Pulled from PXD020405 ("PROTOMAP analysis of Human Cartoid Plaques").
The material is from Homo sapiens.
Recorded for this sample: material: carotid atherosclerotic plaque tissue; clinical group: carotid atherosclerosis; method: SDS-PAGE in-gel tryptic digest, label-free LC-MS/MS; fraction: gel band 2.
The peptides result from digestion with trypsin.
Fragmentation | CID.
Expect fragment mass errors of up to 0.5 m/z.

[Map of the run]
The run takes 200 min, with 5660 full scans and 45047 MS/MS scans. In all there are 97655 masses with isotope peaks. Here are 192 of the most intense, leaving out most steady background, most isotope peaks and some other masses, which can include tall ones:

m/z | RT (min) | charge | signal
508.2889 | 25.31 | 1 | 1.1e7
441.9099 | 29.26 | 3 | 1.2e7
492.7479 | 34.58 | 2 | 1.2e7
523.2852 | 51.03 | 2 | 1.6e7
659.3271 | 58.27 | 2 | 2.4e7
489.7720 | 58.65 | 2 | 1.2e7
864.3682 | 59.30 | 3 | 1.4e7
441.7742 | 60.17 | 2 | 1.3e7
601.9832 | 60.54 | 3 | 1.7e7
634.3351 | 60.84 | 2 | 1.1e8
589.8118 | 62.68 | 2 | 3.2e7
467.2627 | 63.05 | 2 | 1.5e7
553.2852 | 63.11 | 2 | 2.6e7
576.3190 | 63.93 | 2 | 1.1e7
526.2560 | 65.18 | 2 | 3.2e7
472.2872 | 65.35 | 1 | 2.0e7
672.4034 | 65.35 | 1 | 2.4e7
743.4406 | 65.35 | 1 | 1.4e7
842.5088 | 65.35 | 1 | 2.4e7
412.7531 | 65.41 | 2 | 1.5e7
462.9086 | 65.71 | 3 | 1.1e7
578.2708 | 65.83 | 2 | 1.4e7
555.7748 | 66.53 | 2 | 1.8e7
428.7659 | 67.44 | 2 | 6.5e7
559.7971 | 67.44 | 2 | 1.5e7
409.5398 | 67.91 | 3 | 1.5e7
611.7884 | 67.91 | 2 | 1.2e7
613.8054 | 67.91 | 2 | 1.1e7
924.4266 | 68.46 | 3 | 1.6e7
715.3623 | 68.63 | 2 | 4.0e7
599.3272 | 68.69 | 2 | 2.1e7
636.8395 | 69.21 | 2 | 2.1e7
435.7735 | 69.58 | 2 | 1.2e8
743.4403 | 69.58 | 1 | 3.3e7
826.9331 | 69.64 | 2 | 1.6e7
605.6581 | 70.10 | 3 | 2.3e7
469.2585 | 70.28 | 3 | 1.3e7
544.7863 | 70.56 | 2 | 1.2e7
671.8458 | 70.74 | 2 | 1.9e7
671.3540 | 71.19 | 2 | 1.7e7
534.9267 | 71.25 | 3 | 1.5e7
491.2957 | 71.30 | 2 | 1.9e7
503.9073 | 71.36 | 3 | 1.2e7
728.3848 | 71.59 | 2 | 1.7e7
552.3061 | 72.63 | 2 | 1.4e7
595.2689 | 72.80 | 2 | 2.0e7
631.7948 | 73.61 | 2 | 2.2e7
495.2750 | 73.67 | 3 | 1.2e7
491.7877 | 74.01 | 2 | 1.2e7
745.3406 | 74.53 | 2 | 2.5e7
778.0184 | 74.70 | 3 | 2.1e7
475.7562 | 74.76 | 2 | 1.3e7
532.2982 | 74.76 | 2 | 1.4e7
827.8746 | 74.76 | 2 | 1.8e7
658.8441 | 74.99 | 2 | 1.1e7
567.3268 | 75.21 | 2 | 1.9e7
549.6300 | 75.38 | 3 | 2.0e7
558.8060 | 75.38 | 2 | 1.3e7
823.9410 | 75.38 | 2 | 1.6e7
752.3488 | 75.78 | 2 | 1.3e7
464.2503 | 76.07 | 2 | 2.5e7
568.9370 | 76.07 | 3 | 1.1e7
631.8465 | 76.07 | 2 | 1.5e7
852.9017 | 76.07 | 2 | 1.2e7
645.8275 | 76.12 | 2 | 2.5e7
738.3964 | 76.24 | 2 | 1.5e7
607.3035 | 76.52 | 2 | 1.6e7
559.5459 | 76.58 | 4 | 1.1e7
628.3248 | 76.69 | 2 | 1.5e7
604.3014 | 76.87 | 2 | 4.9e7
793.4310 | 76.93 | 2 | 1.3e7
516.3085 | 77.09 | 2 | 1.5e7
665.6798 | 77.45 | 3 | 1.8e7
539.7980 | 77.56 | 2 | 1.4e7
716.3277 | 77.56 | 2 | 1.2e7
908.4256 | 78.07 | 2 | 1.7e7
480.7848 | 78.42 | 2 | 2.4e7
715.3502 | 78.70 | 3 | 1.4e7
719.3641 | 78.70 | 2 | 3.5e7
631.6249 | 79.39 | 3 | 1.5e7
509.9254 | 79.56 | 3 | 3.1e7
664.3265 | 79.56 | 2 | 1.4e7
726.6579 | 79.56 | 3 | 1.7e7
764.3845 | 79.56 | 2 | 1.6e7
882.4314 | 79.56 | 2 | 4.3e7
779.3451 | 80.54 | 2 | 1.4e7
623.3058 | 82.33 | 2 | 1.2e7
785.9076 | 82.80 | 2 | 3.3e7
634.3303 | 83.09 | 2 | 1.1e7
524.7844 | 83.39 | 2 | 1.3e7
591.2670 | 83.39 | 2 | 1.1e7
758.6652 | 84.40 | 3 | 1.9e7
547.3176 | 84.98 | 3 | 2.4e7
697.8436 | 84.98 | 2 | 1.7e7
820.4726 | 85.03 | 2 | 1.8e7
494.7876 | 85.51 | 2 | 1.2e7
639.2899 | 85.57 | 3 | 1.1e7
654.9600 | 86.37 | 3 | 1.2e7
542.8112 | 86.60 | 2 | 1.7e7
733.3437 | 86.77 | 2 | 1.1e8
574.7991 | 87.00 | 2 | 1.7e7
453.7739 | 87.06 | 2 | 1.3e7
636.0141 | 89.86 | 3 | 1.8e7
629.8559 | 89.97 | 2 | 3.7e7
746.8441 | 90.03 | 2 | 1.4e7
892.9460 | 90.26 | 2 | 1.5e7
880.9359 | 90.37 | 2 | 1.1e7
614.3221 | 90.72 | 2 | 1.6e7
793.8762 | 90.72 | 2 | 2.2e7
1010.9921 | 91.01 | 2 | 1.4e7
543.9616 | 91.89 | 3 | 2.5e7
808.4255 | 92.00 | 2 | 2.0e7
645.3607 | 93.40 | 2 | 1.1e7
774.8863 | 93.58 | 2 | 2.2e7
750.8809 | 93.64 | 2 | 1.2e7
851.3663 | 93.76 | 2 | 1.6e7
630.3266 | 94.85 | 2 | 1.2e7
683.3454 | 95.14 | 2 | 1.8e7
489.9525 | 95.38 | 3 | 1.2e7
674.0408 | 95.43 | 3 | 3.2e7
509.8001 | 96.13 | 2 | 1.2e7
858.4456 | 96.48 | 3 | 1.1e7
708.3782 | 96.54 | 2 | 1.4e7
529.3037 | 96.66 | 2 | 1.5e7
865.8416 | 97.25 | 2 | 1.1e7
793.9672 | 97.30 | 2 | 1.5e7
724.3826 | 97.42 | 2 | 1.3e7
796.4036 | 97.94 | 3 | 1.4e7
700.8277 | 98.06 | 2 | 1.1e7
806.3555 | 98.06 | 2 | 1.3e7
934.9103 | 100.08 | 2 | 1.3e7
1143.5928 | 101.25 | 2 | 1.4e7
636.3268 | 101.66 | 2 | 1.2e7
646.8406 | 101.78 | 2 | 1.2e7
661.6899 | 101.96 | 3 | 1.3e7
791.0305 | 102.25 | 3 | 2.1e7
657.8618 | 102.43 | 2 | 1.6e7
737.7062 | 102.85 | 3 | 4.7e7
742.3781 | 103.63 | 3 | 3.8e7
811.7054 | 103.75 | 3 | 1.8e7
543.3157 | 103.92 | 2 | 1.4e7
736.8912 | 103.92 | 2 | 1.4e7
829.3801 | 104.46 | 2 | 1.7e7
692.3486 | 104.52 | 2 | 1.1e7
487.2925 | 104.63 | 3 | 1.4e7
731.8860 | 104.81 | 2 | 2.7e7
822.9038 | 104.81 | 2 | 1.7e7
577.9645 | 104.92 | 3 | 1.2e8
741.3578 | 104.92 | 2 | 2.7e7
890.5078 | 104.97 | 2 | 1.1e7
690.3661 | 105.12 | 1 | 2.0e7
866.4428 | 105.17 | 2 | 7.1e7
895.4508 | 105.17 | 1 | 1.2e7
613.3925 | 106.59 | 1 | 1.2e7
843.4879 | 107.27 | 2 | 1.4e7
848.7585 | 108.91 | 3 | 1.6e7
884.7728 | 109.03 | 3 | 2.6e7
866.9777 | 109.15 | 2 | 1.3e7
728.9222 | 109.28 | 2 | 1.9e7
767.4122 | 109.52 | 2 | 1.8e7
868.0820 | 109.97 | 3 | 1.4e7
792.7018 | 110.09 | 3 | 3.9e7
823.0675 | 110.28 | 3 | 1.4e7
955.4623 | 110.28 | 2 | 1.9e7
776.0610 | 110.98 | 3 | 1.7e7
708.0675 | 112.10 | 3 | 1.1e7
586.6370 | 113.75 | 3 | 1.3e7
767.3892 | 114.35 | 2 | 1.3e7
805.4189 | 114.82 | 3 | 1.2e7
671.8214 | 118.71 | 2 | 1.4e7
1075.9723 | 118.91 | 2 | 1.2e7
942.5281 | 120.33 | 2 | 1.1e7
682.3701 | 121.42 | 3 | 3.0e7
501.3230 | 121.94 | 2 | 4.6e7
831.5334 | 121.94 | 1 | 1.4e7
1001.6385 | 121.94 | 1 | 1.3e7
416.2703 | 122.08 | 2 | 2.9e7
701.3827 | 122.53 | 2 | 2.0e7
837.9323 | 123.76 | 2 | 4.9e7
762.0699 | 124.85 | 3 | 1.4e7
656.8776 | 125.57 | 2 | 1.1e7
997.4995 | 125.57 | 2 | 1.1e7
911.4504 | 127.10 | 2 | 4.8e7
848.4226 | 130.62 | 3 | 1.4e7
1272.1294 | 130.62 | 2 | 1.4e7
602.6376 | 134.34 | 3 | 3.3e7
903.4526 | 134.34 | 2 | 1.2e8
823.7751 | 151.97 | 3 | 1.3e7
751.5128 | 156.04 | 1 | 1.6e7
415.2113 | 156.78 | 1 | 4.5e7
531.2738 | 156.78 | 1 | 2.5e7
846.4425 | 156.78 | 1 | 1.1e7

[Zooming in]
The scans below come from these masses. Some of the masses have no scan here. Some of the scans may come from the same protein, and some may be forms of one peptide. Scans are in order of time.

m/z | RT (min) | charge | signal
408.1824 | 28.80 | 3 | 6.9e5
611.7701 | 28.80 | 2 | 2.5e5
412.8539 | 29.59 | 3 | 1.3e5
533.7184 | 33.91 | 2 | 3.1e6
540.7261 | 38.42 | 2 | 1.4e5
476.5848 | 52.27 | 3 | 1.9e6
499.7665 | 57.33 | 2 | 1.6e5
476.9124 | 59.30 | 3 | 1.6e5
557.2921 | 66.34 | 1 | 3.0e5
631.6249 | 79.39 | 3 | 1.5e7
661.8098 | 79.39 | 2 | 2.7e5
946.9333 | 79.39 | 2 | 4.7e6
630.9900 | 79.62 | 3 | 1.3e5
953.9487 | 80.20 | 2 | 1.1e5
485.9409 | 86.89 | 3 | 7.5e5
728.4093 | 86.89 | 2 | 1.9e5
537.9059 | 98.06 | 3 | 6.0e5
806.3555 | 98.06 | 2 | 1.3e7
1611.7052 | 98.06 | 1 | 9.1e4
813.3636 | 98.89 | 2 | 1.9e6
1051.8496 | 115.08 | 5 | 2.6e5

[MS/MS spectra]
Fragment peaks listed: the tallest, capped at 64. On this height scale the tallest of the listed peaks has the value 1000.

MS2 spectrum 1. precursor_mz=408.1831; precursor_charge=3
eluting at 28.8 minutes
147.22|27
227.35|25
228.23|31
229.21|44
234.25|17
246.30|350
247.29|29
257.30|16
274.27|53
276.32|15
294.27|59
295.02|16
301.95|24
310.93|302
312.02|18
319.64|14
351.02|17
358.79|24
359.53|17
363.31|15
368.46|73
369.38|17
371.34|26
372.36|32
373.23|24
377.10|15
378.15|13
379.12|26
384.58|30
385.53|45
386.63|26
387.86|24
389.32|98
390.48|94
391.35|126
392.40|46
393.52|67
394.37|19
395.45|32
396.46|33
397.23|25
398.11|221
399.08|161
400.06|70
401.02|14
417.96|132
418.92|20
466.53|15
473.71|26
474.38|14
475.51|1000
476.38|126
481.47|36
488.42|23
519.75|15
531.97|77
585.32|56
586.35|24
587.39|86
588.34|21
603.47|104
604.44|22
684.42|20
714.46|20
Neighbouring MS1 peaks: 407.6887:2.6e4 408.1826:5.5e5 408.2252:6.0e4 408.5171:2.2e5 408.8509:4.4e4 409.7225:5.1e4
Fragment annotation:
| m/z | ion |
|---|---|
| 310.93 | y4 2+ |
| 368.46 | y5 2+ +D |
| 417.96 | y6 2+ +V |
| 475.51 | y7 2+ +D |
| 531.97 | y8 2+ +I |
| 274.27 | b2 +C[+57.0215]I |
| 389.32 | b3 +D |
| 488.42 | b4 +V |
| 603.47 | b5 +D |
| 604.44 | b5 M+1 |
Best candidate: C[+57.0215]IDVDEC[+57.0215]RR (confidence 0.99)
From: Latent-transforming growth factor beta-binding protein 4 (LTBP4, Q8N2S1)

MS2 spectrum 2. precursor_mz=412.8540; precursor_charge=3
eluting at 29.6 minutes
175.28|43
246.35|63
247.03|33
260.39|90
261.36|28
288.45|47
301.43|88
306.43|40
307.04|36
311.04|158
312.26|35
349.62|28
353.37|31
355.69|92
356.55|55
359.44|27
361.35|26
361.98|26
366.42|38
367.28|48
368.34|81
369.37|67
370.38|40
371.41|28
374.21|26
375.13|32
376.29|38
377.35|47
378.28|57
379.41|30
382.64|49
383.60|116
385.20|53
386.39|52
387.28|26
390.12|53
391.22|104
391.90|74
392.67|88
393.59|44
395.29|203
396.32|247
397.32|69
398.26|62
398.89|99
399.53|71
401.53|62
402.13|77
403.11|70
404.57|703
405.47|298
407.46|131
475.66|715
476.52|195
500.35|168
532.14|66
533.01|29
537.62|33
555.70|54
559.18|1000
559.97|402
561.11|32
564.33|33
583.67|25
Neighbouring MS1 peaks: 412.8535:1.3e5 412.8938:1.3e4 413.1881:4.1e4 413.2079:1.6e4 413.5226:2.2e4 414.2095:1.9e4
Fragment annotation:
| m/z | ion |
|---|---|
| 311.04 | y4 2+ |
| 368.34 | y5 2+ +D |
| 475.66 | y7 2+ +DV |
Best candidate: C[+71.0371]IDVDEC[+57.0215]RR (confidence 0.40)
From: Latent-transforming growth factor beta-binding protein 4 (LTBP4, Q8N2S1), if the peptide is right

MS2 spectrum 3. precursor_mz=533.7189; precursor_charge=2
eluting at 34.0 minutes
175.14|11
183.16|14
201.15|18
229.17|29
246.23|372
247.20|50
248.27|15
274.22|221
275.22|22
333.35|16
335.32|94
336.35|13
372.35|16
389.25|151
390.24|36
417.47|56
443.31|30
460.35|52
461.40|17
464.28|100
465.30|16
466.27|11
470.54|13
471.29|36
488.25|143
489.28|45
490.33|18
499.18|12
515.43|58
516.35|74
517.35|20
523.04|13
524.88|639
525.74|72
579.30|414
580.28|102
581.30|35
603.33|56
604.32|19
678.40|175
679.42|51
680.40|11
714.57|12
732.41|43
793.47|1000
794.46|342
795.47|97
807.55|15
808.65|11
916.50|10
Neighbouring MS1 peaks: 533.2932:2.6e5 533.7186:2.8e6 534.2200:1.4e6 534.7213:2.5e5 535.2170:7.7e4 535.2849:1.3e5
Fragment annotation:
| m/z | ion |
|---|---|
| 335.32 | y2 +C[+57.0215]R |
| 464.28 | y3 +E |
| 579.30 | y4 +D |
| 678.40 | y5 +V |
| 793.47 | y6 +D |
| 274.22 | b2 +C[+57.0215]I |
| 389.25 | b3 +D |
| 488.25 | b4 +V |
| 603.33 | b5 +D |
| 732.41 | b6 +E |
| 471.29 | b4-NH3 |
| 246.23 | a2 |
| 460.35 | a4 |
| 524.88 | p-H2O 2+ |
| 390.24 | b3 M+1 |
| 465.30 | y3 M+1 |
| 489.28 | b4 M+1 |
| 580.28 | y4 M+1 |
| 604.32 | b5 M+1 |
| 679.42 | y5 M+1 |
| 794.46 | y6 M+1 |
Best candidate: C[+57.0215]IDVDEC[+57.0215]R (confidence 0.50) or C[+57.0215]LDVDEC[+57.0215]R (confidence 0.50)
Mass alone cannot separate the I and L versions.
From: Latent-transforming growth factor beta-binding protein 4 (LTBP4, Q8N2S1)

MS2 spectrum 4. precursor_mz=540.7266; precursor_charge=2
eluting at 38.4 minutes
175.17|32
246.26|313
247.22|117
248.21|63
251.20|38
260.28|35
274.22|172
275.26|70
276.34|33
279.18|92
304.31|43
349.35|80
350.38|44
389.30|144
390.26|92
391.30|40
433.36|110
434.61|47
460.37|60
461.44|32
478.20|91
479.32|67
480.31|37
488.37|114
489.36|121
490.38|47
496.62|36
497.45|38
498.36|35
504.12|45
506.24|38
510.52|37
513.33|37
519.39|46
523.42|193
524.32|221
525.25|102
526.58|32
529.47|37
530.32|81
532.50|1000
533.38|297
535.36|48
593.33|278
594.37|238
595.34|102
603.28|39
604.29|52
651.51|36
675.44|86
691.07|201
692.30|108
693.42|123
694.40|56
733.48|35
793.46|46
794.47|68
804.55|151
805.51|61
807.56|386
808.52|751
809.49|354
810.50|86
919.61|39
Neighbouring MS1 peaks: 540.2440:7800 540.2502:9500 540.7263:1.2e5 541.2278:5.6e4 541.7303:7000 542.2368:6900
Fragment annotation:
| m/z | ion |
|---|---|
| 175.17 | y1 +R |
| 349.35 | y2 +C[+71.0371] |
| 478.20 | y3 +E |
| 593.33 | y4 +D |
| 807.56 | y6 +DV |
| 274.22 | b2 +C[+57.0215]I |
| 389.30 | b3 +D |
| 488.37 | b4 +V |
| 603.28 | b5 +D |
| 675.44 | y5-NH3 |
| 246.26 | a2 |
Best candidate: C[+57.0215]IDVDEC[+71.0371]R (confidence 0.45) or C[+57.0215]LDVDEC[+71.0371]R (confidence 0.45)
Mass alone cannot separate the I and L versions.
From: Latent-transforming growth factor beta-binding protein 4 (LTBP4, Q8N2S1)

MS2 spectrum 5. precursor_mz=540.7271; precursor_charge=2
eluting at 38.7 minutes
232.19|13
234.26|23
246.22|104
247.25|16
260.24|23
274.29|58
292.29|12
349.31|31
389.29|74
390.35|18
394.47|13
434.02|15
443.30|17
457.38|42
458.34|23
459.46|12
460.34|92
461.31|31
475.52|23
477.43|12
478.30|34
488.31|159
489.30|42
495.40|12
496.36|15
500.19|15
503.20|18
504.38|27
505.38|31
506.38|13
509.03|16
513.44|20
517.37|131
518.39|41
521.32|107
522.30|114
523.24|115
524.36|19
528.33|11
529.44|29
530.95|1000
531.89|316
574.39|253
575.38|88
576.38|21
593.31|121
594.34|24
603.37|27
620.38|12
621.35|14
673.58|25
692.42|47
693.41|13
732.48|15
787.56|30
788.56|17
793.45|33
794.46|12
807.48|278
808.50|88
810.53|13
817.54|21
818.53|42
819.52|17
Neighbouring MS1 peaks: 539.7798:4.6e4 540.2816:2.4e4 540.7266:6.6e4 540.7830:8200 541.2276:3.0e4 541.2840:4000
Fragment annotation:
| m/z | ion |
|---|---|
| 349.31 | y2 +C[+71.0371]R |
| 478.30 | y3 +E |
| 593.31 | y4 +D |
| 692.42 | y5 +V |
| 807.48 | y6 +D |
| 274.29 | b2 +C[+57.0215]I |
| 389.29 | b3 +D |
| 488.31 | b4 +V |
| 603.37 | b5 +D |
| 246.22 | a2 |
| 460.34 | y3-H2O or a4 |
| 390.35 | b3 M+1 |
| 489.30 | b4 M+1 |
| 594.34 | y4 M+1 |
| 693.41 | y5 M+1 |
| 808.50 | y6 M+1 |
Best candidate: C[+57.0215]IDVDEC[+71.0371]R (confidence 0.35) or C[+57.0215]LDVDEC[+71.0371]R (confidence 0.35)
Mass alone cannot separate the I and L versions.
From: Latent-transforming growth factor beta-binding protein 4 (LTBP4, Q8N2S1), if the peptide is right

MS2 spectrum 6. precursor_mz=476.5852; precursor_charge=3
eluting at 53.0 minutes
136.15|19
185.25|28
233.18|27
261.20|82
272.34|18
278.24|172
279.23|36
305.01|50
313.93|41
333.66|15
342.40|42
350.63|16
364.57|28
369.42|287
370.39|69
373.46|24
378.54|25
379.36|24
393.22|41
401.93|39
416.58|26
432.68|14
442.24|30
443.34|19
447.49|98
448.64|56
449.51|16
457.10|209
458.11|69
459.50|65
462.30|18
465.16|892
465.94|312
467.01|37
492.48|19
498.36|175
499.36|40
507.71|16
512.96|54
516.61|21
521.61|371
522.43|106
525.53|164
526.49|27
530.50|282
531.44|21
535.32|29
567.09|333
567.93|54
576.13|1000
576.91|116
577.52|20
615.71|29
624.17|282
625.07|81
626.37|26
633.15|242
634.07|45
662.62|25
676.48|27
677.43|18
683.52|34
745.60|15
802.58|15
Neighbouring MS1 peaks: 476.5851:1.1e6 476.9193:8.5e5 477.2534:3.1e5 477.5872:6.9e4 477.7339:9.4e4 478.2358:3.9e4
Fragment annotation:
| m/z | ion |
|---|---|
| 369.42 | y3 +PPR |
| 498.36 | y4 +E |
| 626.37 | y5 +Q |
| 683.52 | y6 +G |
| 342.40 | y6 2+ |
| 447.49 | y8 2+ +PL |
| 525.53 | y9 2+ +R |
| 576.13 | y10 2+ +T |
| 633.15 | y11 2+ +N |
| 278.24 | b2 +YN |
| 535.32 | b4 +TR |
| 373.46 | b6 2+ +PL |
| 802.58 | b7 +G |
| 401.93 | b7 2+ |
| 530.50 | b9 2+ +QE |
| 567.09 | y10-H2O 2+ |
| 624.17 | y11-H2O 2+ |
| 261.20 | b2-NH3 |
| 457.10 | b8-H2O 2+ |
| 521.61 | b9-H2O 2+ |
| 370.39 | y3 M+1 |
| 499.36 | y4 M+1 |
Best candidate: YNTRPLGQEPPR (confidence 0.99)
From: Latent-transforming growth factor beta-binding protein 4 (LTBP4, Q8N2S1)

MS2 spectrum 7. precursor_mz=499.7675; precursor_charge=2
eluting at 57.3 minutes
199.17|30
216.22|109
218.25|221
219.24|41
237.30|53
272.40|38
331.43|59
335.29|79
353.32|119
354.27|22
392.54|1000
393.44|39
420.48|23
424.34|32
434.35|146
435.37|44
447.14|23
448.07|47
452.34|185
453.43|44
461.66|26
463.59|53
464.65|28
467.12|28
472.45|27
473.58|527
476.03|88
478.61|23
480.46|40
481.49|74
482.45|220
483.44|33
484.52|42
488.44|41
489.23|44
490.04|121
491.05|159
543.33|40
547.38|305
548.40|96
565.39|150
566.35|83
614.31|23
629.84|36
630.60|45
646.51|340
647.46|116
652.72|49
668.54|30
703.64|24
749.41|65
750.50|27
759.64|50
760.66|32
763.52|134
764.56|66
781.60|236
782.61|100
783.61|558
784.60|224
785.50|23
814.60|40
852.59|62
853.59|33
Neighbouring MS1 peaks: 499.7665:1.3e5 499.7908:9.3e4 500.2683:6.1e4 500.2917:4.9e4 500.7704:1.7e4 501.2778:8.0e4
Fragment annotation:
| m/z | ion |
|---|---|
| 218.25 | y2 +AK |
| 434.35 | y4 +SE |
| 547.38 | y5 +I |
| 646.51 | y6 +V |
| 783.61 | y7 +H |
| 392.54 | y7 2+ |
| 216.22 | b2 +SQ |
| 353.32 | b3 +H |
| 452.34 | b4 +V |
| 565.39 | b5 +I |
| 781.60 | b7 +SE |
| 852.59 | b8 +A |
| 199.17 | b2-NH3 |
| 335.29 | b3-H2O |
| 763.52 | b7-H2O |
| 424.34 | a4 |
| 491.05 | p-H2O 2+ |
| 354.27 | b3 M+1 |
| 453.43 | b4 M+1 |
| 647.46 | y6 M+1 |
| 782.61 | b7 M+1 |
| 784.60 | y7 M+1 |
| 853.59 | b8 M+1 |
Best candidate: SQHVISEAK (confidence 0.99)
From: Latent-transforming growth factor beta-binding protein 4 (LTBP4, Q8N2S1)

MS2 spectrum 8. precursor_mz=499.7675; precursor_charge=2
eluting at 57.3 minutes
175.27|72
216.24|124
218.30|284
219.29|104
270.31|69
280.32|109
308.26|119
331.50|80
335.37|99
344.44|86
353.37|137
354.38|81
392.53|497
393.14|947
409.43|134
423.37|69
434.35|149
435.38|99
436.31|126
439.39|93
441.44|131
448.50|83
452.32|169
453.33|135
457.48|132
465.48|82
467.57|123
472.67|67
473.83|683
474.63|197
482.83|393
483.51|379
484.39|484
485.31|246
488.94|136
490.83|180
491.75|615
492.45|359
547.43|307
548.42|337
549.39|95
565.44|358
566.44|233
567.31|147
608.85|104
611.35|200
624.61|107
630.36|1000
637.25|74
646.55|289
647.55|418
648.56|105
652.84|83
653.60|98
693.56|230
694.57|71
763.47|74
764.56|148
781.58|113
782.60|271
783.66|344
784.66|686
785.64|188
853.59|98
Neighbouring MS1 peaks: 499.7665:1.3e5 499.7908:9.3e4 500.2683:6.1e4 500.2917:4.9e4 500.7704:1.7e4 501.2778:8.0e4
The same precursor as scan 7 and at about the same time. Shared peaks include that scan's b5, b7, y2, y4, y5, y6, y7 and y7 2+.
Fragment annotation:
| m/z | ion |
|---|---|
| 218.30 | y2 +AK |
| 434.35 | y4 +SE |
| 547.43 | y5 +I |
| 646.55 | y6 +V |
| 783.66 | y7 +H |
| 392.53 | y7 2+ |
| 216.24 | b2 +SQ |
| 353.37 | b3 +H |
| 452.32 | b4 +V |
| 565.44 | b5 +I |
| 781.58 | b7 +SE |
| 548.42 | b5-NH3 |
| 763.47 | b7-H2O |
| 764.56 | b7-NH3 |
| 490.83 | p-H2O 2+ |
| 549.39 | b5-NH3 M+1 |
Best candidate: SQHVISEAK (confidence 0.99)
From: Latent-transforming growth factor beta-binding protein 4 (LTBP4, Q8N2S1)

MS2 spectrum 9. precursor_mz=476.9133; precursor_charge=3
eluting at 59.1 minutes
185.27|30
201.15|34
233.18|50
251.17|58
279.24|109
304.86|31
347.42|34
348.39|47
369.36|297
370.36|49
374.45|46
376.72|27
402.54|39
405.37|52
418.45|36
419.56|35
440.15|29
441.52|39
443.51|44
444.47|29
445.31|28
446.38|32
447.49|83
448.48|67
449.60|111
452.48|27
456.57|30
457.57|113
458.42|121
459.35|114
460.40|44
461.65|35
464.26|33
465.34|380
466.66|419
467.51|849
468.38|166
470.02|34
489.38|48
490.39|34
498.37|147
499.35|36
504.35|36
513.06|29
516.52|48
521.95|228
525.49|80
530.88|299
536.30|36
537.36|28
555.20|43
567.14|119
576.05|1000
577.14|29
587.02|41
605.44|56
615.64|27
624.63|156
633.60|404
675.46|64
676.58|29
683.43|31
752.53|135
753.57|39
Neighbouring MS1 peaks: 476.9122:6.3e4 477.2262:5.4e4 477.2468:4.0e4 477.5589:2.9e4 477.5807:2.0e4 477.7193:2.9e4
Against scan 6, the neutral mass is about 0.98 Da heavier. The peaks in common include scan 6's b9 2+, y3, y4, y6, y8 2+, y9 2+, y10 2+ and y11 2+.
Fragment annotation:
| m/z | ion |
|---|---|
| 369.36 | y3 +PPR |
| 498.37 | y4 +E |
| 683.43 | y6 +GQ |
| 447.49 | y8 2+ +PL |
| 525.49 | y9 2+ +R |
| 576.05 | y10 2+ +T |
| 633.60 | y11 2+ +N[+0.9840] |
| 279.24 | b2 +YN[+0.9840] |
| 536.30 | b4 +TR |
| 466.66 | b8 2+ |
| 530.88 | b9 2+ +E |
| 567.14 | y10-H2O 2+ |
| 624.63 | y11-H2O 2+ |
| 457.57 | b8-H2O 2+ |
| 521.95 | b9-H2O 2+ |
| 251.17 | a2 |
| 370.36 | y3 M+1 |
| 499.35 | y4 M+1 |
Best candidate: YN[+0.9840]TRPLGQEPPR (confidence 0.90)
From: Latent-transforming growth factor beta-binding protein 4 (LTBP4, Q8N2S1)

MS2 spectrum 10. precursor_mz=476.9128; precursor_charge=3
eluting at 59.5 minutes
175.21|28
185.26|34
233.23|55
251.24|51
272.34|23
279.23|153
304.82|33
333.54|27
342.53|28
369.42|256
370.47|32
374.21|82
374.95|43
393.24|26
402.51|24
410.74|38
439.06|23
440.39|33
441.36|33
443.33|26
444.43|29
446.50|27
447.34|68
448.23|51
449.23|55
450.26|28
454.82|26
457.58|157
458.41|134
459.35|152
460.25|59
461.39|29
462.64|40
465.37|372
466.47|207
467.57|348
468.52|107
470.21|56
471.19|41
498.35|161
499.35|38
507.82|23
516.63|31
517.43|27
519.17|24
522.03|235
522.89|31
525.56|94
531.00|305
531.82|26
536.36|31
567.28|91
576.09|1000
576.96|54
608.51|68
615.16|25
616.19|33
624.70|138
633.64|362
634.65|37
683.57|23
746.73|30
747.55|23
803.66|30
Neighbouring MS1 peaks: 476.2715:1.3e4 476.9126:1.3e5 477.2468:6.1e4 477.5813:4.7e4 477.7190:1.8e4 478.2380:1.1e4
Same precursor as scan 9 and at about the same time. Recurring here: that scan's b4, b9 2+, y3, y4, y6, y9 2+, y10 2+ and y11 2+.
Fragment annotation:
| m/z | ion |
|---|---|
| 175.21 | y1 +R |
| 272.34 | y2 +P |
| 369.42 | y3 +P |
| 498.35 | y4 +E |
| 683.57 | y6 +GQ |
| 525.56 | y9 2+ +RPL |
| 576.09 | y10 2+ +T |
| 633.64 | y11 2+ +N[+0.9840] |
| 279.23 | b2 +YN[+0.9840] |
| 536.36 | b4 +TR |
| 803.66 | b7 +PLG |
| 531.00 | b9 2+ +QE |
| 624.70 | y11-H2O 2+ |
| 457.58 | b8-H2O 2+ |
| 522.03 | b9-H2O 2+ |
| 251.24 | a2 |
| 370.47 | y3 M+1 |
| 499.35 | y4 M+1 |
Best candidate: YN[+0.9840]TRPLGQEPPR (confidence 0.95)
From: Latent-transforming growth factor beta-binding protein 4 (LTBP4, Q8N2S1)

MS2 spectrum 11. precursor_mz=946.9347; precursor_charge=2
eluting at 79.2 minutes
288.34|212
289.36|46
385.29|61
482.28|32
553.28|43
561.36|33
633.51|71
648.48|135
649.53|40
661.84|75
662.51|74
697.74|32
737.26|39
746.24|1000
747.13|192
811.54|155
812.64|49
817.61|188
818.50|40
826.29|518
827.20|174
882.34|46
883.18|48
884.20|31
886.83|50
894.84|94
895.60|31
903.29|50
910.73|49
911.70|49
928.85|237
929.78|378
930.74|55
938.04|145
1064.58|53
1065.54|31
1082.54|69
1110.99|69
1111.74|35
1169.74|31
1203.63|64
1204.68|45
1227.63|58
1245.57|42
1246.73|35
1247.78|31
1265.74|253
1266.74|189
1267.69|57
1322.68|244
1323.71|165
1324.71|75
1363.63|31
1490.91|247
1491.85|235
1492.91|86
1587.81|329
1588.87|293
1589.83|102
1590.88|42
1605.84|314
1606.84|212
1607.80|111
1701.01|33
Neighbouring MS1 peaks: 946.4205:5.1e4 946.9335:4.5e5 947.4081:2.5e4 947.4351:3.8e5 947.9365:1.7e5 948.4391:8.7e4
Fragment annotation:
| m/z | ion |
|---|---|
| 288.34 | y2 +LR |
| 561.36 | y5 +ASD |
| 648.48 | y6 +S |
| 811.54 | y7 +Y |
| 1265.74 | y11 |
| 633.51 | y11 2+ |
| 1322.68 | y12 +G |
| 661.84 | y12 2+ |
| 1490.91 | y14 +PA |
| 826.29 | y15 2+ +C[+57.0215] |
| 1082.54 | b10 |
| 1245.57 | b11 +Y |
| 1605.84 | b15 |
| 385.29 | b3-H2O |
| 482.28 | b4-H2O |
| 553.28 | b5-H2O |
| 1064.58 | b10-H2O |
| 1227.63 | b11-H2O |
| 1587.81 | b15-H2O |
| 1701.01 | b16-H2O |
| 746.24 | y14 2+ or b14 2+ |
| 938.04 | p-H2O 2+ |
| 649.53 | y6 M+1 |
| 812.64 | y7 M+1 |
| 1065.54 | b10-H2O M+1 |
| 1246.73 | b11 M+1 |
| 1266.74 | y11 M+1 |
| 1323.71 | y12 M+1 |
| 1491.85 | y14 M+1 |
| 1588.87 | b15-H2O M+1 |
| 1606.84 | b15 M+1 |
Best candidate: EIC[+57.0215]PAGPGYHYSASDLR (confidence 0.99)
From: Latent-transforming growth factor beta-binding protein 4 (LTBP4, Q8N2S1)

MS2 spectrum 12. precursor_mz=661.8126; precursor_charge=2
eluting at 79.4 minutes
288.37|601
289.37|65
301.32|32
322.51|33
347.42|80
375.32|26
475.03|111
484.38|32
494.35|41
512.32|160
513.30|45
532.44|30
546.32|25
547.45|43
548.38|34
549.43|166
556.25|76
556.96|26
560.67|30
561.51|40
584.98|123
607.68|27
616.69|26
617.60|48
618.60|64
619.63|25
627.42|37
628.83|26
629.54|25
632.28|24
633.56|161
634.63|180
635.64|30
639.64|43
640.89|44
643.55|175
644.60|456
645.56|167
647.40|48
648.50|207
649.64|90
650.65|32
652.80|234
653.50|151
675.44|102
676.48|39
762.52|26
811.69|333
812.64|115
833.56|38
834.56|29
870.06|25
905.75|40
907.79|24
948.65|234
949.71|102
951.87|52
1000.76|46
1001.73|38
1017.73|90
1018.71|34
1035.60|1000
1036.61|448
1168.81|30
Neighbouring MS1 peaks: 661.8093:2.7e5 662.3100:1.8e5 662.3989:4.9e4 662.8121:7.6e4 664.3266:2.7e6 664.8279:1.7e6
Relative to scan 11, the neutral mass is about 570.24 Da lighter. The two peak together, so the shorter may have broken off the longer in the ion source. The peaks in common include scan 11's y2, y5, y6, y7 and y11 2+. Moved by the same mass: scan 11's b10 to 512.32 (b5 here), b11 to 675.44 (b6 here), b15 to 1035.60 (b10 here).
Fragment annotation:
| m/z | ion |
|---|---|
| 288.37 | y2 +LR |
| 561.51 | y5 +ASD |
| 648.50 | y6 +S |
| 811.69 | y7 +Y |
| 948.65 | y8 +H |
| 475.03 | y8 2+ |
| 1168.81 | y10 +GY |
| 584.98 | y10 2+ |
| 633.56 | y11 2+ +P |
| 375.32 | b4 |
| 512.32 | b5 +H |
| 675.44 | b6 +Y |
| 762.52 | b7 +S |
| 833.56 | b8 +A |
| 1035.60 | b10 +SD |
| 494.35 | b5-H2O |
| 347.42 | a4 |
| 484.38 | a5 |
| 647.40 | a6 |
| 652.80 | p-H2O 2+ |
| 513.30 | b5 M+1 |
| 649.64 | y6 M+1 |
| 676.48 | b6 M+1 |
| 812.64 | y7 M+1 |
| 949.71 | y8 M+1 |
| 1036.61 | b10 M+1 |
Best candidate: GPGYHYSASDLR (confidence 0.99)
From: Latent-transforming growth factor beta-binding protein 4 (LTBP4, Q8N2S1)

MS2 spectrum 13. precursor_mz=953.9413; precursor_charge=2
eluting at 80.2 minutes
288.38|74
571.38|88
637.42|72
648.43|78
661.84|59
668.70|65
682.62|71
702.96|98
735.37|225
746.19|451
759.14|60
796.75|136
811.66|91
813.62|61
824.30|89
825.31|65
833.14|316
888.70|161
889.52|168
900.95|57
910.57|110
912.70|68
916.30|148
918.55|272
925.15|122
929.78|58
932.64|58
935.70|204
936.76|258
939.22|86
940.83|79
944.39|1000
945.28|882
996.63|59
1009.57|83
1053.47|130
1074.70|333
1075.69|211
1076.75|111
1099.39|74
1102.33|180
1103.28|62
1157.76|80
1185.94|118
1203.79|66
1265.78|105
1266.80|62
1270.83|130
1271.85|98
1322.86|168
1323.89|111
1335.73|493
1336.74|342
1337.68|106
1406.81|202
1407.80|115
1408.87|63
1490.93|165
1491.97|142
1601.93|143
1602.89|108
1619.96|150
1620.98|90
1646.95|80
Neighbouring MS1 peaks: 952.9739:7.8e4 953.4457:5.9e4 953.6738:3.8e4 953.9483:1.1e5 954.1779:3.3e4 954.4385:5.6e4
Fragment annotation: no assignments
Best candidate: no confident match

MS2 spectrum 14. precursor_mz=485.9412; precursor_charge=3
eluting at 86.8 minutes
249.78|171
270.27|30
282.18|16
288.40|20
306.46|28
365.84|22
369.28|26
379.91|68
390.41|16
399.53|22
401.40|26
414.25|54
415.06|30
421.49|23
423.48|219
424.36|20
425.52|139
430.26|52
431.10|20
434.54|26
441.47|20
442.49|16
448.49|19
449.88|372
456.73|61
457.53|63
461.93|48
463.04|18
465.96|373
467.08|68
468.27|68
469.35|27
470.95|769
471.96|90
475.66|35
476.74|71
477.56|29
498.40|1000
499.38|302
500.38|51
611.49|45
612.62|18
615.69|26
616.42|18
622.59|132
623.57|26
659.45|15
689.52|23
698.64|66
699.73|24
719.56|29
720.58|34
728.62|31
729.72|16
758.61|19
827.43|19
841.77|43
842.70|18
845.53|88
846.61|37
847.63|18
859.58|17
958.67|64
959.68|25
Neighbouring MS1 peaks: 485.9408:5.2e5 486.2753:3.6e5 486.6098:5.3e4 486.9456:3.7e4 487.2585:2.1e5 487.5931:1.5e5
Fragment annotation:
| m/z | ion |
|---|---|
| 401.40 | y3 +ILR |
| 498.40 | y4 +P |
| 249.78 | y4 2+ |
| 611.49 | y5 +L |
| 698.64 | y6 +S |
| 622.59 | y11 2+ |
| 369.28 | b3 +VLR |
| 379.91 | b7 2+ |
| 845.53 | b8 +S |
| 423.48 | b8 2+ |
| 958.67 | b9 +L |
| 270.27 | y2-H2O |
| 470.95 | b9-H2O 2+ |
| 499.38 | y4 M+1 |
| 612.62 | y5 M+1 |
| 699.73 | y6 M+1 |
| 846.61 | b8 M+1 |
| 959.68 | b9 M+1 |
Best candidate: VLRDGGC[+57.0215]SLPILR (confidence 0.99)
From: Latent-transforming growth factor beta-binding protein 4 (LTBP4, Q8N2S1)

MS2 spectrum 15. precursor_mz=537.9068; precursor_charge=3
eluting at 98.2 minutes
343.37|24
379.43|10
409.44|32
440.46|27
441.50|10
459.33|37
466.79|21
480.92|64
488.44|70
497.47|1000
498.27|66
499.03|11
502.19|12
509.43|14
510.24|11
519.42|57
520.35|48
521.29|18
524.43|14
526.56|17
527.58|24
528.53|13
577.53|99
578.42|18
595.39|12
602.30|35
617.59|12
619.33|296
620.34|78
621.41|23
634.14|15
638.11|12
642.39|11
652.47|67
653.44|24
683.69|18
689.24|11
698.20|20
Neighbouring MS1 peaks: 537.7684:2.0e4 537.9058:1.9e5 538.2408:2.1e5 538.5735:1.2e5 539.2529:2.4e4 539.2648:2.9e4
Fragment annotation:
| m/z | ion |
|---|---|
| 652.47 | y6 |
| 497.47 | y9 2+ +PPF |
| 577.53 | y10 2+ +C[+57.0215] |
| 459.33 | b4 |
| 619.33 | b5 +C[+57.0215] |
| 480.92 | b8 2+ +PPF |
| 602.30 | b5-NH3 |
| 620.34 | b5 M+1 |
| 653.44 | y6 M+1 |
Best candidate: GC[+57.0215]QLC[+57.0215]PPFGSEGFR (confidence 0.99)
From: Latent-transforming growth factor beta-binding protein 4 (LTBP4, Q8N2S1)

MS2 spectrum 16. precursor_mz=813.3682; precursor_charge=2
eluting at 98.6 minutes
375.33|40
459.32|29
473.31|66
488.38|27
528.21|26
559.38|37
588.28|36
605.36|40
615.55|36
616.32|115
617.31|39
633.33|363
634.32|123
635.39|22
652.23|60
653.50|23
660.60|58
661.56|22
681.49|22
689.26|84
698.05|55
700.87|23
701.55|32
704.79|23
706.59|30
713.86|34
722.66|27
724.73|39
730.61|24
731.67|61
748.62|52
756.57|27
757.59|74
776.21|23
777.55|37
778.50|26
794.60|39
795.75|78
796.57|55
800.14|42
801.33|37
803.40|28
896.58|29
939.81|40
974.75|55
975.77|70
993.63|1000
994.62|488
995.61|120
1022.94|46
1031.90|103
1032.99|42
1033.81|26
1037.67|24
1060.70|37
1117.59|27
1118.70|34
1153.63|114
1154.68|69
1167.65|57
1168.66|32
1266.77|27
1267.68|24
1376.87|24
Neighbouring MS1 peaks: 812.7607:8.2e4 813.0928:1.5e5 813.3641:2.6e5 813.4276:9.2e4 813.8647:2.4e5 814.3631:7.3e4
Fragment annotation:
| m/z | ion |
|---|---|
| 896.58 | y8 |
| 993.63 | y9 +P |
| 1153.63 | y10 +C[+57.0215] |
| 1266.77 | y11 +L |
| 473.31 | b4 |
| 633.33 | b5 +C[+57.0215] |
| 1118.70 | b10 |
| 689.26 | y12-H2O 2+ |
| 616.32 | b5-NH3 |
| 605.36 | a5 |
| 617.31 | b5-NH3 M+1 |
| 634.32 | b5 M+1 |
| 994.62 | y9 M+1 |
| 1154.68 | y10 M+1 |
| 1267.68 | y11 M+1 |
Best candidate: GC[+71.0371]QLC[+57.0215]PPFGSEGFR (confidence 0.75)
From: Latent-transforming growth factor beta-binding protein 4 (LTBP4, Q8N2S1), if the peptide is right

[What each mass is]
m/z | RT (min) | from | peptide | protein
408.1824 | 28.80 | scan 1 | C[+57.0215]IDVDEC[+57.0215]RR | LTBP4
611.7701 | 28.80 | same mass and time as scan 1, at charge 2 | C[+57.0215]IDVDEC[+57.0215]RR | LTBP4
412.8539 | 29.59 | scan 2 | C[+71.0371]IDVDEC[+57.0215]RR (only a guess) | LTBP4, if the peptide is right
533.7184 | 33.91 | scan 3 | C[+57.0215]IDVDEC[+57.0215]R (I or L uncertain) | LTBP4
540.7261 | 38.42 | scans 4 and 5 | C[+57.0215]IDVDEC[+71.0371]R (I or L uncertain) | LTBP4
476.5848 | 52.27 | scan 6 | YNTRPLGQEPPR | LTBP4
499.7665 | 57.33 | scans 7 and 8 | SQHVISEAK | LTBP4
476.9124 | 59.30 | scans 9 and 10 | YN[+0.9840]TRPLGQEPPR | LTBP4
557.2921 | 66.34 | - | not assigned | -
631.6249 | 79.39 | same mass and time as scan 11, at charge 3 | EIC[+57.0215]PAGPGYHYSASDLR | LTBP4
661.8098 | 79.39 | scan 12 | GPGYHYSASDLR | LTBP4
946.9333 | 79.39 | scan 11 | EIC[+57.0215]PAGPGYHYSASDLR | LTBP4
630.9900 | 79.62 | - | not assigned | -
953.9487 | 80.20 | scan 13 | not assigned | -
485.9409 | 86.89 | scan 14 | VLRDGGC[+57.0215]SLPILR | LTBP4
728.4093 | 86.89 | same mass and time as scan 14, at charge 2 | VLRDGGC[+57.0215]SLPILR | LTBP4
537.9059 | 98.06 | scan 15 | GC[+57.0215]QLC[+57.0215]PPFGSEGFR | LTBP4
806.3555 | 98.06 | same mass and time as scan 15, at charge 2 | GC[+57.0215]QLC[+57.0215]PPFGSEGFR | LTBP4
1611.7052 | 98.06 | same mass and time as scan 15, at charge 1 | GC[+57.0215]QLC[+57.0215]PPFGSEGFR | LTBP4
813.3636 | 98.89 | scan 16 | GC[+71.0371]QLC[+57.0215]PPFGSEGFR (uncertain) | LTBP4, if the peptide is right
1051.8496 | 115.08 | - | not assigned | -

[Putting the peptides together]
- Scans 1, 3, 4, 6, 7, 8, 9, 10, 11, 12, 14 and 15: 8 peptides of Latent-transforming growth factor beta-binding protein 4 (LTBP4, Q8N2S1). These scans cover residues 398-406, 412-424, 443-485 and 585-593 of its 1624 residues. Scans 2, 5 and 16 may belong here too.